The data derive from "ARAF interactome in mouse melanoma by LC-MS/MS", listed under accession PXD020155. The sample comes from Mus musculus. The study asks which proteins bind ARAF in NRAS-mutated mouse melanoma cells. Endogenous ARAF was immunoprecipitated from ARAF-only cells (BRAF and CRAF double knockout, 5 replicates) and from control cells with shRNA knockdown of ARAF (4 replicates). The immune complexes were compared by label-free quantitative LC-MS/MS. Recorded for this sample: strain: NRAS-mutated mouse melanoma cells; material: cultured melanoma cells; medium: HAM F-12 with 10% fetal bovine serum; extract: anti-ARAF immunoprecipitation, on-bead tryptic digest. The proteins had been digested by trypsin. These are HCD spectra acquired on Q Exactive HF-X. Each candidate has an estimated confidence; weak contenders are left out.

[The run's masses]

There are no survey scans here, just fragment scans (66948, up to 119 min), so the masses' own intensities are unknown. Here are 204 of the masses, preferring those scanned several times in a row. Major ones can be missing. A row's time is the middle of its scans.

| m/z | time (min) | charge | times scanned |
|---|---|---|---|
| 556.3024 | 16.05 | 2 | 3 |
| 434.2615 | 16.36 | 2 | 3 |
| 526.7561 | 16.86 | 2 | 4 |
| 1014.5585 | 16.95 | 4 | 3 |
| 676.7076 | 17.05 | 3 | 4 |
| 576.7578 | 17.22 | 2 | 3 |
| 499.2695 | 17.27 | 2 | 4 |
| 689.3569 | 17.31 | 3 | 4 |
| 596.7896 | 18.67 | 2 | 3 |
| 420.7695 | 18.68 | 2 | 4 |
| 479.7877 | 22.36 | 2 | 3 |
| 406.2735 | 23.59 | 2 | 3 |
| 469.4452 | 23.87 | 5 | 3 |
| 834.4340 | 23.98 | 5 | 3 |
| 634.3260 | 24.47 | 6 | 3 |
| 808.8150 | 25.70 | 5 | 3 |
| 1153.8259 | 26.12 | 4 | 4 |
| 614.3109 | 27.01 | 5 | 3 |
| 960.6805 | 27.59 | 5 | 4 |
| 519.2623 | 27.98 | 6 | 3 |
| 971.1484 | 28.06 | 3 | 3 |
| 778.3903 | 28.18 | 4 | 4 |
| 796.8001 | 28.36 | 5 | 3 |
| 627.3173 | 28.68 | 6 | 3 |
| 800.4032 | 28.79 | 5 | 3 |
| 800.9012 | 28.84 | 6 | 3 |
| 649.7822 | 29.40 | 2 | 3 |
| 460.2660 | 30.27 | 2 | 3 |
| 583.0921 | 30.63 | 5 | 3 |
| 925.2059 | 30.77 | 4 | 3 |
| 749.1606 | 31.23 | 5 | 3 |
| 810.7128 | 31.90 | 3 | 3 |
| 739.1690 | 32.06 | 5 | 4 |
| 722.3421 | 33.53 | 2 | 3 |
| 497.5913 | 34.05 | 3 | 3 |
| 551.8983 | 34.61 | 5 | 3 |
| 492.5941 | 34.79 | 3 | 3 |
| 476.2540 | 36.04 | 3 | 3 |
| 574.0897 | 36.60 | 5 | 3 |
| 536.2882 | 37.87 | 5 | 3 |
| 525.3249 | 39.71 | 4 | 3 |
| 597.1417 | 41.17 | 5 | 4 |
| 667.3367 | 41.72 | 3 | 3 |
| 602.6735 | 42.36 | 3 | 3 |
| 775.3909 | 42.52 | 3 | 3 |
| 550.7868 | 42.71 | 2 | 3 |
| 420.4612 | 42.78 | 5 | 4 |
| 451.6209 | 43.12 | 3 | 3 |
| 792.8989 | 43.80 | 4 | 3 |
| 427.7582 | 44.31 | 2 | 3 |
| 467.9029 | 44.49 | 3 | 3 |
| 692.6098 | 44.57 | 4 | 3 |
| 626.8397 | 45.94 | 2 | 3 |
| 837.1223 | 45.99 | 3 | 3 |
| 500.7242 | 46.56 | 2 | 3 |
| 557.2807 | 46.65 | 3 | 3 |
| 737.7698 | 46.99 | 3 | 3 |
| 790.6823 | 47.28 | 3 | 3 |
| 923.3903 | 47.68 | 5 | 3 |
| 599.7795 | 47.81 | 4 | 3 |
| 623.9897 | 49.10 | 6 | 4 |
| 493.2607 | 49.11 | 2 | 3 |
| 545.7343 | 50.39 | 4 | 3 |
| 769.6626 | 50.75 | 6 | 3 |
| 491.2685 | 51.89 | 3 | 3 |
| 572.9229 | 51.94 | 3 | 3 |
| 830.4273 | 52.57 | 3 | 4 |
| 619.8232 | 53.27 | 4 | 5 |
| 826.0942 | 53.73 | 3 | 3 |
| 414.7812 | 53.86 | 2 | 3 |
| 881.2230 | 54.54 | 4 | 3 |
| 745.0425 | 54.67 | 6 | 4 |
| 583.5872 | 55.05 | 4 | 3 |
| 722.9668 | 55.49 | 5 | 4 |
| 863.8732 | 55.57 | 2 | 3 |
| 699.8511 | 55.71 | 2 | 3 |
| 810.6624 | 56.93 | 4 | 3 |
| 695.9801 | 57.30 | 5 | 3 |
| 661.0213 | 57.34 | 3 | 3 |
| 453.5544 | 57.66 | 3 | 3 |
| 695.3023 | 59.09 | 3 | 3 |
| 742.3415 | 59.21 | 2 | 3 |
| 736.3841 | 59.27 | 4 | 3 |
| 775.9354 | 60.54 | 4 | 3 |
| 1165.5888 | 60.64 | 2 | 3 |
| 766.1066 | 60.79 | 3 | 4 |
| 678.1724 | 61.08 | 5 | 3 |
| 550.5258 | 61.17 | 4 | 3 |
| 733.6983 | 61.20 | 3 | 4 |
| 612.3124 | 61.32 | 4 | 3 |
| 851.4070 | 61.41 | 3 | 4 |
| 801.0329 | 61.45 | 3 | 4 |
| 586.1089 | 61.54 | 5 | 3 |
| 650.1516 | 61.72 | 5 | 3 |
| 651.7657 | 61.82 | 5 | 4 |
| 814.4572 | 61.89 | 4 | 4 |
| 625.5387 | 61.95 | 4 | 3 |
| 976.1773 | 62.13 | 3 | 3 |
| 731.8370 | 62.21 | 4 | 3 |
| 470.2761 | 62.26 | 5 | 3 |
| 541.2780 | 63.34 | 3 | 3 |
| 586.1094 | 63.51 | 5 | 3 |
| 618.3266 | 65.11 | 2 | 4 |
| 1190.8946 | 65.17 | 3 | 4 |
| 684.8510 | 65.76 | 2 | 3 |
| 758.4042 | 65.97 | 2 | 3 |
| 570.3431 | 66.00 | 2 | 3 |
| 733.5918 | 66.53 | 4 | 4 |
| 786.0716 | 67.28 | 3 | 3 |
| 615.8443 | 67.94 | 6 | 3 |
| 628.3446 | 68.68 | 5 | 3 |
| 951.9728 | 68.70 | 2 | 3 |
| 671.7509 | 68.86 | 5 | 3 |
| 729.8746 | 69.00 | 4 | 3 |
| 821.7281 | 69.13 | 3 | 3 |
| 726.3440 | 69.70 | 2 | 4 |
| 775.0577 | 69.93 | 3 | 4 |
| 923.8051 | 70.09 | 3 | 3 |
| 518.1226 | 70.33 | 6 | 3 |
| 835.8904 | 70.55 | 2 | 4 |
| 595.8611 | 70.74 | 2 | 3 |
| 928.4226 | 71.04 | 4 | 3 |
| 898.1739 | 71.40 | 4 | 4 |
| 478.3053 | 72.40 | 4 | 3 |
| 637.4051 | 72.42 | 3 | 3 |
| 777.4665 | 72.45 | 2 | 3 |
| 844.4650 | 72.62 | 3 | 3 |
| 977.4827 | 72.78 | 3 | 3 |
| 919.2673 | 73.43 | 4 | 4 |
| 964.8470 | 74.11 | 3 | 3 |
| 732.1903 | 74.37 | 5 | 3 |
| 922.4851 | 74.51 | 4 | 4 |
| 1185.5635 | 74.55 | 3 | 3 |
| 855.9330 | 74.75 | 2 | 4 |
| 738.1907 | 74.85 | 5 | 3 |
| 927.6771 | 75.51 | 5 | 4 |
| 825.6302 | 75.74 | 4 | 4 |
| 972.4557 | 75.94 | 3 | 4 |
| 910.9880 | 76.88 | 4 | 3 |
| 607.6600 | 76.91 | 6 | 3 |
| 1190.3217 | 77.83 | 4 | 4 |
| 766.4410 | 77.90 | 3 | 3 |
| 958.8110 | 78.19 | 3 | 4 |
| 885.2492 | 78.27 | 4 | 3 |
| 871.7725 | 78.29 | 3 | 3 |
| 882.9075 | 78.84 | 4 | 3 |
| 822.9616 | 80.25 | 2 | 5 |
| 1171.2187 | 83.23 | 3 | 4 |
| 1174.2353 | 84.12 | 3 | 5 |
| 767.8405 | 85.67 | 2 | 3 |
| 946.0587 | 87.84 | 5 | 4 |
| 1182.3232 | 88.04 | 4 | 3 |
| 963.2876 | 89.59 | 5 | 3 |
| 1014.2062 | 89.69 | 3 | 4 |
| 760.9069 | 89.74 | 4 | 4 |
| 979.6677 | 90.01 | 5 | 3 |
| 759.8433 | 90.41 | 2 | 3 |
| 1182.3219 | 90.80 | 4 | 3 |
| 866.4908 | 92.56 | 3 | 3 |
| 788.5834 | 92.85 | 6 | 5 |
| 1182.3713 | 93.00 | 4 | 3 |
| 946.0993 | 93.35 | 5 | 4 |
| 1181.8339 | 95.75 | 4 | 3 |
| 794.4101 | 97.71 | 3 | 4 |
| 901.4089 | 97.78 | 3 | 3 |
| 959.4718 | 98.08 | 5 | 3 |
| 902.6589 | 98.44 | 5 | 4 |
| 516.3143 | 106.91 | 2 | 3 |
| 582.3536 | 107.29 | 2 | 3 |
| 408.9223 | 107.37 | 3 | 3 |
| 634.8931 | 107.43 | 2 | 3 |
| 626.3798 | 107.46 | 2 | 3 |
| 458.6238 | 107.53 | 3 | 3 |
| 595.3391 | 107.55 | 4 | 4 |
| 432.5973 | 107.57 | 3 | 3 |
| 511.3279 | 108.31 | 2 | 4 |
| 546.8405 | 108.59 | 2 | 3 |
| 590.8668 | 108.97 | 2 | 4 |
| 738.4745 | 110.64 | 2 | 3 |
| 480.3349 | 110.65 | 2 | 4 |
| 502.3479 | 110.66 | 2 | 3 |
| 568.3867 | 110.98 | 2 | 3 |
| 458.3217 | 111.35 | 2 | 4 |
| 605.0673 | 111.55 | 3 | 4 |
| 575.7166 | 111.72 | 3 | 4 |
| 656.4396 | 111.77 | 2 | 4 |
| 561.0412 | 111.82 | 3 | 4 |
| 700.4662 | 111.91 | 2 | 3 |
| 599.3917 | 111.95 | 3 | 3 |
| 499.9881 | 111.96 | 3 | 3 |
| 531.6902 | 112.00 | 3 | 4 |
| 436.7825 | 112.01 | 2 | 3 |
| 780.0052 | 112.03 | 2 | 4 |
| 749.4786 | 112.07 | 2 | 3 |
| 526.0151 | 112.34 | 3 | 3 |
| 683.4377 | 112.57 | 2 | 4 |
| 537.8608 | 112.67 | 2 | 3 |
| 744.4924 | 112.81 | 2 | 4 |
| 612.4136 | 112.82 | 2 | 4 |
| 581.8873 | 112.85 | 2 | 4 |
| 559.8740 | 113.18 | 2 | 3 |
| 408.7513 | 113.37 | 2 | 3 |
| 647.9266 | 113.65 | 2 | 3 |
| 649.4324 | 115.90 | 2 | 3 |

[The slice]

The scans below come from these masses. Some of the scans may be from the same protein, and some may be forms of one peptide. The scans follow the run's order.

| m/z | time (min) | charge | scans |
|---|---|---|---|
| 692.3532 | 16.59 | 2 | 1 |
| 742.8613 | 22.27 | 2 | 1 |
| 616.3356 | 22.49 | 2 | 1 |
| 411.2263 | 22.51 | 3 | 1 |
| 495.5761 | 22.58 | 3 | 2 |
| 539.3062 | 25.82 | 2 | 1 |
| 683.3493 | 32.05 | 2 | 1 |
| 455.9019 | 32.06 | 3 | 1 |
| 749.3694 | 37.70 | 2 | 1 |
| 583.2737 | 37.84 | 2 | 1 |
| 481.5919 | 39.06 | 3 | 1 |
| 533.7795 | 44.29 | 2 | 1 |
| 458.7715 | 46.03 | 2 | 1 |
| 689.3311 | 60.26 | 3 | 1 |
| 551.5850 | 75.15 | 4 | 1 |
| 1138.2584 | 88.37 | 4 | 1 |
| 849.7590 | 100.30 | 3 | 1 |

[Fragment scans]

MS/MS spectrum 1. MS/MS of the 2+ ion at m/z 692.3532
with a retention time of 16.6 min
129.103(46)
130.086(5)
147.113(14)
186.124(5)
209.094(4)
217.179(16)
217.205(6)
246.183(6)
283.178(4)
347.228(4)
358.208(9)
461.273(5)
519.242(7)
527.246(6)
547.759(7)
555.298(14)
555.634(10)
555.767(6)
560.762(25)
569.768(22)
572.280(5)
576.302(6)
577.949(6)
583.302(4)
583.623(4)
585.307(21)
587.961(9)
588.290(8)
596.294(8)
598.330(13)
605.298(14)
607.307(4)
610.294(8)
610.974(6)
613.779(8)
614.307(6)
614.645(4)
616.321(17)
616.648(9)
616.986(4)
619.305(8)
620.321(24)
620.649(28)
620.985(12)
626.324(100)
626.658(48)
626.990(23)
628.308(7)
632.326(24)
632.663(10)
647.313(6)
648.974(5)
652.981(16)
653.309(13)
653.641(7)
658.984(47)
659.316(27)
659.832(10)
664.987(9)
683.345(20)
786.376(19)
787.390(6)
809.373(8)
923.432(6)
Interpretation: VDSVRNDHGGTVK
Est. probability: 99%
Source protein: Paired amphipathic helix protein Sin3a (Sin3a, Q60520)
Peak assignments: 129.103 y1-H2O; 560.762 b11-H2O²⁺; 569.768 b11²⁺; 585.307 y11²⁺; 683.345 p-H2O²⁺; 786.376 b7; 147.113 y1; 598.330 y6; 619.305 b12²⁺; 610.294 b12-H2O²⁺; 519.242 b10²⁺; 923.432 b8; 576.302 y11-H2O²⁺; 246.183 y2; 130.086 y1-NH3; 461.273 y5; 347.228 y3

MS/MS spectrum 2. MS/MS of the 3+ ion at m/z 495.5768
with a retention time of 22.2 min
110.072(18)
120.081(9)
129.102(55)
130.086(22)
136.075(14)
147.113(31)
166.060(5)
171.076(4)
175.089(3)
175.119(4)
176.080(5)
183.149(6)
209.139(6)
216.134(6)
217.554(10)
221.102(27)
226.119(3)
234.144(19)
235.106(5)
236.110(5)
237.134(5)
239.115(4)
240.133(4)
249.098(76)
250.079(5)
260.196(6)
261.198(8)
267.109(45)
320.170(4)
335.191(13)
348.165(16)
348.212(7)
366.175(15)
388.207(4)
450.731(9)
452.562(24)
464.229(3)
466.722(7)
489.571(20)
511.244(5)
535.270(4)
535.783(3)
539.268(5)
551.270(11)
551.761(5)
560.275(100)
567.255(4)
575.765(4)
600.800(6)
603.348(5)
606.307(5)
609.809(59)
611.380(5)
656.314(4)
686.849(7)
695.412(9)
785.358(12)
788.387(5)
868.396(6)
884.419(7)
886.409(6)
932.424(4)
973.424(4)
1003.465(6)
Interpretation: EHVPREMAAETSK
Est. probability: 99%
Source protein: Paired amphipathic helix protein Sin3a (Sin3a, Q60520)
Peak assignments: 560.275 y10²⁺; 249.098 b2-H2O; 609.809 y11²⁺; 129.102 y1-H2O; 267.109 b2; 147.113 y1; 452.562 y12³⁺; 130.086 y1-NH3; 489.571 p-H2O³⁺; 234.144 y2; 110.072 Imm-H; 348.165 b3-H2O; 366.175 b3; 335.191 y3; 551.270 y10-H2O²⁺; 466.722 b8-H2O²⁺; 1003.465 b9-H2O; 216.134 y2-H2O; 209.139 int(HV-CO); 600.800 y11-H2O²⁺; 606.307 y6; 511.244 b9²⁺; 551.761 y10-NH3²⁺; 237.134 int(HV); 656.314 int(PREMAA); 239.115 a2; 575.765 b10²⁺; 535.270 y5; 567.255 b10-NH3²⁺; 464.229 y4

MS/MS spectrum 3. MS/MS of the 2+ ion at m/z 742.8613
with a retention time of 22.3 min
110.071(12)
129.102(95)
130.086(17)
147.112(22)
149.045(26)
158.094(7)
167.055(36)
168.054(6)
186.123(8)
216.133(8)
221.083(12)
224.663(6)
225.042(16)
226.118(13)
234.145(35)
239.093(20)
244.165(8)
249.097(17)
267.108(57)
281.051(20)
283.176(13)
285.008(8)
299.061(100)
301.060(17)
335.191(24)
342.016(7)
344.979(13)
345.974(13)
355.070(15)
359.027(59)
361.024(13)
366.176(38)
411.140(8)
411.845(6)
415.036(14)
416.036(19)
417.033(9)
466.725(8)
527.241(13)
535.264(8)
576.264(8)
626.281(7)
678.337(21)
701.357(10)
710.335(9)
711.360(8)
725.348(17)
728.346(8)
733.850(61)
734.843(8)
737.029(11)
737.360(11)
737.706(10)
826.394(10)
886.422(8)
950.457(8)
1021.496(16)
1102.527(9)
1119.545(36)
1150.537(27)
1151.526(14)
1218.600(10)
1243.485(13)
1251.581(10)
The same neutral mass as scan 2, in a different charge state and at about the same time. Shared peaks include scan 2's b2, b3, y1, y2, y3 and y5.
Interpretation: EHVPREMAAETSK
Est. probability: 99%
Source protein: Paired amphipathic helix protein Sin3a (Sin3a, Q60520)
Peak assignments: 129.102 y1-H2O; 733.850 p-H2O²⁺; 267.108 b2; 366.176 b3; 1119.545 y10; 234.145 y2; 1150.537 b10; 335.191 y3; 147.112 y1; 678.337 y12²⁺; 130.086 y1-NH3; 249.097 b2-H2O; 1021.496 b9; 110.071 Imm-H; 737.360 y7; 1218.600 y11; 1251.581 b11; 1102.527 y10-NH3; 466.725 b8-H2O²⁺; 216.133 y2-H2O; 535.264 y5; 950.457 b8; 626.281 b11²⁺

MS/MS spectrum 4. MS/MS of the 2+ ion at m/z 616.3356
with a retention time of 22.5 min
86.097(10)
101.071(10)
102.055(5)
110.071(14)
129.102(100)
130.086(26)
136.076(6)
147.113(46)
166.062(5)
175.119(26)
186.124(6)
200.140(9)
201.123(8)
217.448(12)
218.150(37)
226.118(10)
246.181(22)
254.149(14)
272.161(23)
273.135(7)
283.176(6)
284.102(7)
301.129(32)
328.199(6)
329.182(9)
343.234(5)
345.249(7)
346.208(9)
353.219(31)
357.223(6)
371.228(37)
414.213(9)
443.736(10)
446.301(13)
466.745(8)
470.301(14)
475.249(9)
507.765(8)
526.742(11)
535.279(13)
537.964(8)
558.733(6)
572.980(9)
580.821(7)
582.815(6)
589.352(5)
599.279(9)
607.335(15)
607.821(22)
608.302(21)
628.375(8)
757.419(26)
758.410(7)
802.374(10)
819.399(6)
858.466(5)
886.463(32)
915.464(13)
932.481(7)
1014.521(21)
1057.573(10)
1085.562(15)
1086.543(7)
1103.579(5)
Interpretation: LSRLSAEEQAK
Est. probability: 99%
Source protein: Paired amphipathic helix protein Sin3a (Sin3a, Q60520)
Peak assignments: 129.102 y1-H2O; 147.113 y1; 218.150 y2; 886.463 b8; 130.086 y1-NH3; 757.419 b7; 272.161 int(LSA); 607.821 p-NH3²⁺; 1014.521 b9; 1085.562 b10; 607.335 p-H2O²⁺; 254.149 int(LSA-H2O); 86.097 Imm-L/I; 443.736 b8²⁺; 101.071 Imm-Q; 475.249 y4; 329.182 y3-NH3; 346.208 y3; 200.140 y2-H2O; 201.123 b2; 628.375 b6; 507.765 b9²⁺; 357.223 b3; 328.199 y3-H2O; 102.055 Imm-E; 858.466 a8

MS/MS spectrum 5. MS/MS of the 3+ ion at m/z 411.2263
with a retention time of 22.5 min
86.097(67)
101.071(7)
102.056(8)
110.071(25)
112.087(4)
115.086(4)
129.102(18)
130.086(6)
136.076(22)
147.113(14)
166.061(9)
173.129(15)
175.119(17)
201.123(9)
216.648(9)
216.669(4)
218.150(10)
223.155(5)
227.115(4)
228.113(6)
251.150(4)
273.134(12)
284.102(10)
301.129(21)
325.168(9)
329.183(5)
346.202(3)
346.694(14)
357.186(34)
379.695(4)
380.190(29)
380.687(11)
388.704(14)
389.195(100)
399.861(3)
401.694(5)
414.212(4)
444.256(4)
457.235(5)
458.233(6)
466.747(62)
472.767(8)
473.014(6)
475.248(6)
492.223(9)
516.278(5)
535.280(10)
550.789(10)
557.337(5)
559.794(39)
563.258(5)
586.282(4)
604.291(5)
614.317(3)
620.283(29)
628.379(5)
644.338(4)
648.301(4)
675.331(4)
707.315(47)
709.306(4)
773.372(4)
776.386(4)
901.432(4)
The same neutral mass as scan 4, in a different charge state and at about the same time. Shared peaks include that scan's b2, b6, y1, y2 and y4.
Interpretation: LSRLSAEEQAK
Est. probability: 98%
Source protein: Paired amphipathic helix protein Sin3a (Sin3a, Q60520)
Peak assignments: 86.097 Imm-L/I; 559.794 y10²⁺; 129.102 y1-H2O; 173.129 a2; 147.113 y1; 218.150 y2; 550.789 y10-H2O²⁺; 201.123 b2; 102.056 Imm-E; 101.071 Imm-Q; 130.086 y1-NH3; 475.248 y4; 457.235 y4-H2O; 604.291 y5; 329.183 y3-NH3; 628.379 b6; 557.337 b5; 516.278 y9²⁺; 675.331 y6; 444.256 int(SRLS); 586.282 y5-H2O; 112.087 Imm-R-NH3
Likely interfering peptide: ISGAGMER (2+), giving 175.119 y1; 492.223 y4; 563.258 y5; 620.283 y6; 707.315 y7

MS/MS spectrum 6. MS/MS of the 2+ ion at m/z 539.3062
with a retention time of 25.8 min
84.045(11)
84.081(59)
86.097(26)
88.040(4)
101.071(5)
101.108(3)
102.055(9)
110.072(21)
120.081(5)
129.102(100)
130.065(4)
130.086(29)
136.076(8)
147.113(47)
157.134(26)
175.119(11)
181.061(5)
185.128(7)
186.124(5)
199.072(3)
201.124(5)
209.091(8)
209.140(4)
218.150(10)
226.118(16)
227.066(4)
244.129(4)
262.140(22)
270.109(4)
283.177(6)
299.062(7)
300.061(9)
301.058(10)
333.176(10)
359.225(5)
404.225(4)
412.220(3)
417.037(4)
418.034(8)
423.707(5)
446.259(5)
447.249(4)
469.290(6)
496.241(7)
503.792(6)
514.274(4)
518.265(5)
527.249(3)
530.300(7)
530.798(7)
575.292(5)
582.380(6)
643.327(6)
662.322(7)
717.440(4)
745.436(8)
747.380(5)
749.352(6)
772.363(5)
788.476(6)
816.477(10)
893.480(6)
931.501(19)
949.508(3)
Interpretation: ALQRIYADK
Est. probability: 99%
Source protein: Paired amphipathic helix protein Sin3a (Sin3a, Q60520)
Peak assignments: 129.102 y1-H2O; 84.081 Imm-K-NH3; 147.113 y1; 130.086 y1-NH3; 157.134 a2; 86.097 Imm-L/I; 262.140 y2; 931.501 b8; 84.045 Imm-Q-NH3; 816.477 b7; 333.176 y3; 136.076 Imm-Y; 745.436 b6; 530.798 p-NH3²⁺; 530.300 p-H2O²⁺; 496.241 y4; 185.128 b2; 582.380 b5; 503.792 y8²⁺; 788.476 a7; 469.290 b4; 893.480 y7; 283.177 b5-NH3²⁺; 101.071 Imm-Q; 244.129 y2-H2O; 717.440 a6; 447.249 y7²⁺; 88.040 Imm-D; 101.108 Imm-K

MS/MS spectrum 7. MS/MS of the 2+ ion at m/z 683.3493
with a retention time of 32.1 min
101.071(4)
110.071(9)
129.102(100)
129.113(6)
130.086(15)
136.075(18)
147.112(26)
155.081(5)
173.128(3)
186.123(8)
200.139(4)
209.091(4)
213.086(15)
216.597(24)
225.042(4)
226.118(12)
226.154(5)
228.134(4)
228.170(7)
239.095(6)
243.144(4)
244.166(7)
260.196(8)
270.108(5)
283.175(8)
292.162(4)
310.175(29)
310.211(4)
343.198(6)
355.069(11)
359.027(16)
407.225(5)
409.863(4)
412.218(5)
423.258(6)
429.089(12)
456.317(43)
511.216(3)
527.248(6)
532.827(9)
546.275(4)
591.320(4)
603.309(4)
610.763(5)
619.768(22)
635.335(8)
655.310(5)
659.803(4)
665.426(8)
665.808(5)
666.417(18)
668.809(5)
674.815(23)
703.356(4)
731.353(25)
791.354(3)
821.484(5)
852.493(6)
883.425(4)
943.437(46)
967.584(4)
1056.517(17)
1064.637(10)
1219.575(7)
Interpretation: NRFQGQPDIYK
Est. probability: 99%
Source protein: Paired amphipathic helix protein Sin3a (Sin3a, Q60520)
Peak assignments: 129.102 y1-H2O; 943.437 b8; 310.175 y2; 147.112 y1; 731.353 b6; 136.075 Imm-Y; 1056.517 b9; 130.086 y1-NH3; 635.335 y5; 1219.575 b10; 423.258 y3; 129.113 Imm-R; 546.275 b4; 101.071 Imm-Q; 292.162 y2-H2O; 703.356 a6

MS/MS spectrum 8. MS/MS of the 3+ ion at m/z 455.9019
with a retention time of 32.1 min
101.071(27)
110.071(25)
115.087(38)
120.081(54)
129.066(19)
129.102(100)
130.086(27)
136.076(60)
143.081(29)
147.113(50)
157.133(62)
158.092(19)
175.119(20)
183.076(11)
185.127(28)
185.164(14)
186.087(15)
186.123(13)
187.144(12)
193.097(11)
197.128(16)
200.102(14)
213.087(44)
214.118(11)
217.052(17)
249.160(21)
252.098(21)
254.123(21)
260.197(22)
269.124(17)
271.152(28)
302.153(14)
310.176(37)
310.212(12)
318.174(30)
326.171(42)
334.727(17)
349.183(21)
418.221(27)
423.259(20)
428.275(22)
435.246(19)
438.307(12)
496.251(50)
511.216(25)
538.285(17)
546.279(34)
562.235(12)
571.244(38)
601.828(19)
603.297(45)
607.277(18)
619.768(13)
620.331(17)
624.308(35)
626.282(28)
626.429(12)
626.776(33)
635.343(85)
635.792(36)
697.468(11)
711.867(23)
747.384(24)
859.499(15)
The same neutral mass as scan 7, at another charge and at about the same time. The peaks in common include scan 7's b4, y1, y2, y3 and y5.
Interpretation: NRFQGQPDIYK
Est. probability: 99%
Source protein: Paired amphipathic helix protein Sin3a (Sin3a, Q60520)
Peak assignments: 129.102 y1-H2O; 635.343 y5; 136.076 Imm-Y; 120.081 Imm-F; 147.113 y1; 603.297 b5; 326.171 int(PDI); 310.176 y2; 546.279 b4; 318.174 y5²⁺; 271.152 b2; 130.086 y1-NH3; 101.071 Imm-Q; 418.221 b3; 254.123 b2-NH3; 423.259 y3; 538.285 y4; 302.153 b5²⁺

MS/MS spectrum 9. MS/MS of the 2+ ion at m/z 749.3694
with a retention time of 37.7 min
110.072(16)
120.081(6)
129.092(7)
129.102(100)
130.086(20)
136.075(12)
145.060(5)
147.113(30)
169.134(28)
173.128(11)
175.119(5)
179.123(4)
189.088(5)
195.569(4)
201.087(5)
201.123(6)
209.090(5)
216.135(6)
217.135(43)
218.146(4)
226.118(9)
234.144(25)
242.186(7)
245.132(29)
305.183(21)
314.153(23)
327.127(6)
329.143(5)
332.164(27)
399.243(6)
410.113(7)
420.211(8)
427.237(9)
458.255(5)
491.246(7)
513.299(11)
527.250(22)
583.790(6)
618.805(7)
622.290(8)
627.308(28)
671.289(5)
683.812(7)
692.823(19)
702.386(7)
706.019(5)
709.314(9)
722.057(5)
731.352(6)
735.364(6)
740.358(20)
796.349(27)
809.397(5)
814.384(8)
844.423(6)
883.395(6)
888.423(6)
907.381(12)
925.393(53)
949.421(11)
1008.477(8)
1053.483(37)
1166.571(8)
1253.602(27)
Interpretation: LMSLKESSMADASK
Est. probability: 99%
Source protein: Paired amphipathic helix protein Sin3a (Sin3a, Q60520)
Peak assignments: 129.102 y1-H2O; 925.393 y9; 217.135 a2; 1053.483 y10; 147.113 y1; 245.132 b2; 627.308 y12²⁺; 332.164 b3; 796.349 y8; 1253.602 y12; 234.144 y2; 314.153 b3-H2O; 527.250 y10²⁺; 305.183 y3; 130.086 y1-NH3; 740.358 p-H2O²⁺; 692.823 y13²⁺; 907.381 y9-H2O; 173.128 int(SL-CO); 709.314 y7; 427.237 b4-H2O; 1166.571 y11; 420.211 y4; 622.290 y6; 491.246 y5; 242.186 int(LK); 702.386 b6; 683.812 y13-H2O²⁺; 201.123 int(SL); 216.135 y2-H2O; 583.790 y11²⁺

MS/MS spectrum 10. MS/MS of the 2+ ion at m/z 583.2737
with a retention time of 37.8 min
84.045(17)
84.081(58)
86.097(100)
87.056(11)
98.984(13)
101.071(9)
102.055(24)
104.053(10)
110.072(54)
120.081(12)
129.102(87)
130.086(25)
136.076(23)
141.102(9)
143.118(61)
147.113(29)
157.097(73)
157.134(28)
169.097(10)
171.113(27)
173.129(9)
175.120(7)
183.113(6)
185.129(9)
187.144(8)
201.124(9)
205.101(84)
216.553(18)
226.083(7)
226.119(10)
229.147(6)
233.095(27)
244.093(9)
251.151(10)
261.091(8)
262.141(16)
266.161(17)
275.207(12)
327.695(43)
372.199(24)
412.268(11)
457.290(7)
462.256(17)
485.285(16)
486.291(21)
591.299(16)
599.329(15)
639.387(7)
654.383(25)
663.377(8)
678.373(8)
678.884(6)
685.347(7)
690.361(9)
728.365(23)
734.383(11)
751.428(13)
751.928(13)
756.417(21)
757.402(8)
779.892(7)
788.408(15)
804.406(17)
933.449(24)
Interpretation: TMENVESLDK
Est. probability: 99%
Source protein: Paired amphipathic helix protein Sin3a (Sin3a, Q60520)
Peak assignments: 86.097 Imm-L/I; 129.102 y1-H2O; 205.101 a2; 84.081 Imm-K-NH3; 147.113 y1; 233.095 b2; 130.086 y1-NH3; 933.449 y8; 102.055 Imm-E; 804.406 y7; 84.045 Imm-E-H2O; 462.256 y4; 262.141 y2; 591.299 y5; 87.056 Imm-N; 104.053 Imm-M; 690.361 y6

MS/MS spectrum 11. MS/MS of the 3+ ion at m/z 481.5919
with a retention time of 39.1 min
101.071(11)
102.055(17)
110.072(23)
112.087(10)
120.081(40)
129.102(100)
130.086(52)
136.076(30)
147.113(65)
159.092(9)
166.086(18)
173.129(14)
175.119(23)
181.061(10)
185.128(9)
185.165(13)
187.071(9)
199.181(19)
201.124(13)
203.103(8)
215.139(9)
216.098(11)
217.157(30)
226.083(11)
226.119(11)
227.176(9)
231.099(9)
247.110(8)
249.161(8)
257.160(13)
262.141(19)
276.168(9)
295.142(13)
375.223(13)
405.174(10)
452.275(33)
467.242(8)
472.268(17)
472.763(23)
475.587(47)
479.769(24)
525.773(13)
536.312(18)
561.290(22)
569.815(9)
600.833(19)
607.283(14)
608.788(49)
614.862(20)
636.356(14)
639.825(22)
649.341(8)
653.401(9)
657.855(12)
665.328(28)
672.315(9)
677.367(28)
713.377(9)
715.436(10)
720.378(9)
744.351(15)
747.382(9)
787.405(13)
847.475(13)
Interpretation: QNELRLQGELDK
Est. probability: 99%
Source protein: Hyaluronan mediated motility receptor (Hmmr, Q00547)
Peak assignments: 129.102 y1-H2O; 147.113 y1; 130.086 y1-NH3; 475.587 p-H2O³⁺; 479.769 y8²⁺; 561.290 y5; 639.825 b11-H2O²⁺; 600.833 y10²⁺; 262.141 y2; 536.312 y9²⁺; 102.055 Imm-E; 525.773 b9-H2O²⁺; 375.223 y3; 657.855 y11²⁺; 226.083 b2-NH3; 101.071 a1; 112.087 Imm-R-NH3; 672.315 y6-NH3; 649.341 y11-NH3²⁺

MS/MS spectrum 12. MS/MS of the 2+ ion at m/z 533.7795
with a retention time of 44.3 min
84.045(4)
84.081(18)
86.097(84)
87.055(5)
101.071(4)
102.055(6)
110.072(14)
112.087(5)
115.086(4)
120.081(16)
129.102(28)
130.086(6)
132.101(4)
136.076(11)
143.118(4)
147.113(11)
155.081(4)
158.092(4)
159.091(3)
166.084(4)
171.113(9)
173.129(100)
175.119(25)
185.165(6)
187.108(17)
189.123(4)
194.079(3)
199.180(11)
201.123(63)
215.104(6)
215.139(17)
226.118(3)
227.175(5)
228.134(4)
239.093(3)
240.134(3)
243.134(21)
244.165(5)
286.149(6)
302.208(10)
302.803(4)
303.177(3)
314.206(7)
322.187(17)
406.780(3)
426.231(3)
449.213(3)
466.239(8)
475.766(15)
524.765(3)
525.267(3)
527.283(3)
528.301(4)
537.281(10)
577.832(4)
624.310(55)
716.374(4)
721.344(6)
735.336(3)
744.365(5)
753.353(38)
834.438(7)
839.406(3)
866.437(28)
Interpretation: SLLESAYQR
Est. probability: 99%
Source protein: Paired amphipathic helix protein Sin3a (Sin3a, Q60520)
Peak assignments: 173.129 a2; 86.097 Imm-L/I; 201.123 b2; 624.310 y5; 753.353 y6; 866.437 y7; 175.119 y1; 243.134 int(LE); 215.139 int(LE-CO); 136.076 Imm-Y; 199.180 int(LL-CO); 537.281 y4; 466.239 y3; 314.206 b3; 102.055 Imm-E; 286.149 y2-NH3; 112.087 Imm-R-NH3; 227.175 int(LL); 84.045 Imm-E-H2O; 101.071 Imm-Q; 158.092 y1-NH3; 735.336 y6-H2O; 303.177 y2; 525.267 p-NH3²⁺; 449.213 y3-NH3

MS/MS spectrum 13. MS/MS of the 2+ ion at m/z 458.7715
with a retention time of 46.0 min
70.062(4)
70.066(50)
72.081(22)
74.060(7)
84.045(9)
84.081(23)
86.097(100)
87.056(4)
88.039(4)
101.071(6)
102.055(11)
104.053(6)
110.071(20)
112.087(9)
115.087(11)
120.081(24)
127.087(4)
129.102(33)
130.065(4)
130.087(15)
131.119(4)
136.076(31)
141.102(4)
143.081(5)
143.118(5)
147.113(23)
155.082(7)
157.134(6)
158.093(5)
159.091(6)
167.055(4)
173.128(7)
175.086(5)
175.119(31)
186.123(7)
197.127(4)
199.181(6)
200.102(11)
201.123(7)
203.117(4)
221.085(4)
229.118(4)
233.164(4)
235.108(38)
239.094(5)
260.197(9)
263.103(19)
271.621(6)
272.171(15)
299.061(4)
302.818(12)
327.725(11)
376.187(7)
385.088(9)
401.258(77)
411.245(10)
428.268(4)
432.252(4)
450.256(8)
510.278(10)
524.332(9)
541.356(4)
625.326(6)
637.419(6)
Interpretation: DFLLRPR
Est. probability: 90%
Source protein: E3 ubiquitin-protein ligase NEDD4-like (Nedd4l, Q8CFI0)
Peak assignments: 86.097 Imm-L/I; 401.258 y6²⁺; 70.066 Imm-P; 235.108 a2; 175.119 y1; 120.081 Imm-F; 263.103 b2; 272.171 y2; 327.725 y5²⁺; 411.245 y3-NH3; 112.087 Imm-R-NH3; 524.332 y4-NH3; 450.256 p-NH3²⁺; 376.187 b3; 637.419 y5-NH3; 158.093 y1-NH3; 428.268 y3; 541.356 y4; 88.039 a1

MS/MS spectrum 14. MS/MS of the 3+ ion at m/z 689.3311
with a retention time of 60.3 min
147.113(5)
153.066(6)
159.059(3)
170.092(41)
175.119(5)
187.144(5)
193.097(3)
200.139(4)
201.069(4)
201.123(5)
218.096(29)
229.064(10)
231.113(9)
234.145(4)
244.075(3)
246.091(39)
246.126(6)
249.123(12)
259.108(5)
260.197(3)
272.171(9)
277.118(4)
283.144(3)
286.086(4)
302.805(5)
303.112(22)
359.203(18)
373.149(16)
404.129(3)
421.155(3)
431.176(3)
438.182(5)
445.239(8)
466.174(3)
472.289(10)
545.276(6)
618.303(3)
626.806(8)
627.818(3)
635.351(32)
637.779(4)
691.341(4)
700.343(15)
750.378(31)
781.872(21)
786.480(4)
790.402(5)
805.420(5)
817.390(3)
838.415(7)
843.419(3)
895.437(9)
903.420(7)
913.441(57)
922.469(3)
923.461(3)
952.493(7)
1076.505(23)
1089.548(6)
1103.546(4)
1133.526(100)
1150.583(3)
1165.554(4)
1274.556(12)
Interpretation: EFNLYFYHFSRAEQSK
Est. probability: 99%
Source protein: E3 ubiquitin-protein ligase UBR2 (Ubr2, Q6WKZ8)
Peak assignments: 781.872 y12²⁺; 373.149 b3-H2O; 700.343 y11²⁺; 249.123 a2; 895.437 y14²⁺; 626.806 y10²⁺; 952.493 y8; 838.415 y13²⁺; 545.276 y9²⁺; 246.126 y4²⁺; 1089.548 y9; 259.108 b2-H2O; 805.420 y7; 147.113 y1; 234.145 y2; 691.341 y11-H2O²⁺; 277.118 b2
Likely interfering peptide: NMGYYDYISPR (2+), giving 175.119 y1; 246.091 b2; 272.171 y2; 303.112 b3; 359.203 y3; 466.174 b4; 472.289 y4; 635.351 y5; 750.378 y6; 913.441 y7; 1076.505 y8; 1133.526 y9

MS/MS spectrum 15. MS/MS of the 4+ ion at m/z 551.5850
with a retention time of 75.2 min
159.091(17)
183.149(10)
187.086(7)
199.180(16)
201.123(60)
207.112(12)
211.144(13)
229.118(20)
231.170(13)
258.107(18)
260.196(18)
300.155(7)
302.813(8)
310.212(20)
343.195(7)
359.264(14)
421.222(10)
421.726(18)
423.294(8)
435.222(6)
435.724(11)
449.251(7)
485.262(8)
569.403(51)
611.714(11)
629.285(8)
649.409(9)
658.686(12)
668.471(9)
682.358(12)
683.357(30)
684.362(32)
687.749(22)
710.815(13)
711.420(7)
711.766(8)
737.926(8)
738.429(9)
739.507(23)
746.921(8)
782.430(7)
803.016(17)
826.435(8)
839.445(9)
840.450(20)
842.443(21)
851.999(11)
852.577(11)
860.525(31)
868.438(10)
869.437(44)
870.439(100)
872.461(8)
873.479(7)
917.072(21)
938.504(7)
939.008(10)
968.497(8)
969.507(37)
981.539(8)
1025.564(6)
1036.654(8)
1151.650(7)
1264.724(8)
Interpretation: AADIIDGLRKNPSIAVPIVLK
Est. probability: 99%
Source protein: Paired amphipathic helix protein Sin3a (Sin3a, Q60520)
Peak assignments: 569.403 y5; 860.525 y16²⁺; 739.507 y7; 687.749 y19³⁺; 917.072 y17²⁺; 310.212 int(VPI); 260.196 y2; 258.107 b3; 803.016 y15²⁺; 359.264 y3; 611.714 y17³⁺; 852.577 y8; 851.999 y16-NH3²⁺; 649.409 y18³⁺; 668.471 y6; 1264.724 b12; 423.294 int(PIVL); 711.420 y20³⁺; 300.155 int(ADI)

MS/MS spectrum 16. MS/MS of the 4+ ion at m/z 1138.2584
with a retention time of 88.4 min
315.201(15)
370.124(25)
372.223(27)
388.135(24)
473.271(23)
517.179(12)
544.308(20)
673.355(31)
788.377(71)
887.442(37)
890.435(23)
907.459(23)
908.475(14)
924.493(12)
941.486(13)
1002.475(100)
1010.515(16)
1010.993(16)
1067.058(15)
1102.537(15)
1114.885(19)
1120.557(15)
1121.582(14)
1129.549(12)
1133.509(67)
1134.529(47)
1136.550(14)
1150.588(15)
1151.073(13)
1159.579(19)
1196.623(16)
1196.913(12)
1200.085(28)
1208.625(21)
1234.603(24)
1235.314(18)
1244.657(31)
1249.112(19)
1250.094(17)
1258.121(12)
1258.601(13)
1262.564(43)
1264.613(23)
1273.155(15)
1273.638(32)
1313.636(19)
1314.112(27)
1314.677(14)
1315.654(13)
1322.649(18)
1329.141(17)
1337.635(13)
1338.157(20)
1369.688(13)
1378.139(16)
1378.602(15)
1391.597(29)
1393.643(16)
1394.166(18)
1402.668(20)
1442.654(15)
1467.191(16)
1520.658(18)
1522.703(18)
Interpretation: QIMHHFIPDLLFAQRGDLS[Phospho]DVEEEEEEEMDVDEATGAPK
Est. probability: 90%
Source protein: Paired amphipathic helix protein Sin3a (Sin3a, Q60520)
Peak assignments: 1002.475 y10; 788.377 y8; 1133.509 y11; 1262.564 y12; 887.442 y9; 673.355 y7; 1391.597 y13; 372.223 y4; 370.124 int(EEE-H2O); 388.135 int(EEE); 473.271 y5; 907.459 b7; 890.435 b7-NH3; 1208.625 b21-H3PO4²⁺; 544.308 y6; 1520.658 y14; 1010.515 b17²⁺; 1378.139 b23-NH3²⁺; 315.201 y3; 1067.058 b18²⁺; 1273.155 b22-H3PO4²⁺; 1442.654 b24-NH3²⁺; 1337.635 b23-H3PO4²⁺; 924.493 b15²⁺; 517.179 int(EEEE)

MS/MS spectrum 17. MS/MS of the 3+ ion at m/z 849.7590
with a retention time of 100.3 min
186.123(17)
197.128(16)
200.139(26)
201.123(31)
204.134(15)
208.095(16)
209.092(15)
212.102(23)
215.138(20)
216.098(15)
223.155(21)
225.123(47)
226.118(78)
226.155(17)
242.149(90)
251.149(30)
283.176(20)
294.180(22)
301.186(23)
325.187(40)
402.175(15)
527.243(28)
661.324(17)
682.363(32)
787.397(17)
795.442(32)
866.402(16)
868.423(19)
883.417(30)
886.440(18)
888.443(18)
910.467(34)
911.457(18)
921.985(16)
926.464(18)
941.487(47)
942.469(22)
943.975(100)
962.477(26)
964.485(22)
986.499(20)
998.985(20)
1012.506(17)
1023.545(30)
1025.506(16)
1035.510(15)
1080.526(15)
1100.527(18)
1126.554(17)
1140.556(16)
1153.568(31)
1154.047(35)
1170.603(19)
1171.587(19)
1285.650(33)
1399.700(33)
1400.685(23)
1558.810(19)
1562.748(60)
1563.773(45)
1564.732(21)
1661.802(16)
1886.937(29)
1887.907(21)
Interpretation: LQFGSQPQVYNDFLDIMKEFK
Est. probability: 99%
Source protein: Paired amphipathic helix protein Sin3a (Sin3a, Q60520)
Peak assignments: 943.975 y15²⁺; 242.149 b2; 1562.748 y12; 225.123 b2-NH3; 325.187 int(PQV); 910.467 y7; 1399.700 y11; 1285.650 y10; 795.442 y6; 682.363 y5; 1153.568 y19²⁺; 1023.545 y8; 1886.937 y15; 294.180 y2; 998.985 y16-H2O²⁺; 1170.603 y9; 868.423 b8-H2O; 886.440 b8; 661.324 b6; 1661.802 y13

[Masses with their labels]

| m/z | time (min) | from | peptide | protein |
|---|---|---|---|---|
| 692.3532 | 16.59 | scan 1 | VDSVRNDHGGTVK | Sin3a |
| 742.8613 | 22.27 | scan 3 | EHVPREMAAETSK | Sin3a |
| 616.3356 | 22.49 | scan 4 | LSRLSAEEQAK | Sin3a |
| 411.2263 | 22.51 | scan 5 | LSRLSAEEQAK | Sin3a |
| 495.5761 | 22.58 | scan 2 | EHVPREMAAETSK | Sin3a |
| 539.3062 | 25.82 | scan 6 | ALQRIYADK | Sin3a |
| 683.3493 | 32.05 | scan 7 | NRFQGQPDIYK | Sin3a |
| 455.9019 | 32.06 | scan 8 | NRFQGQPDIYK | Sin3a |
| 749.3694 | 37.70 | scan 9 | LMSLKESSMADASK | Sin3a |
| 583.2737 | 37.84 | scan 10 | TMENVESLDK | Sin3a |
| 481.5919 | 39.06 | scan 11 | QNELRLQGELDK | Hmmr |
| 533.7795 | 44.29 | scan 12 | SLLESAYQR | Sin3a |
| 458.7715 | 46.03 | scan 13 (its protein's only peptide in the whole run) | DFLLRPR | Nedd4l (rests on one peptide) |
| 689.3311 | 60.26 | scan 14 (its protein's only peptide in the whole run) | EFNLYFYHFSRAEQSK | Ubr2 (rests on one peptide) |
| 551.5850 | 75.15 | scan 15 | AADIIDGLRKNPSIAVPIVLK | Sin3a |
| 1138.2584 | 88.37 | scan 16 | QIMHHFIPDLLFAQRGDLS[Phospho]DVEEEEEEEMDVDEATGAPK | Sin3a |
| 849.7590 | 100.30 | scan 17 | LQFGSQPQVYNDFLDIMKEFK | Sin3a |

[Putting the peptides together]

- Scans 1, 2, 3, 4, 5, 6, 7, 8, 9, 10, 12, 15, 16 and 17: 11 peptides of Paired amphipathic helix protein Sin3a (Sin3a, Q60520). These scans cover residues 135-155, 316-326, 397-409, 445-458, 641-651, 669-698, 815-853, 1045-1053, 1156-1165 and 1221-1233 of its 1274 residues.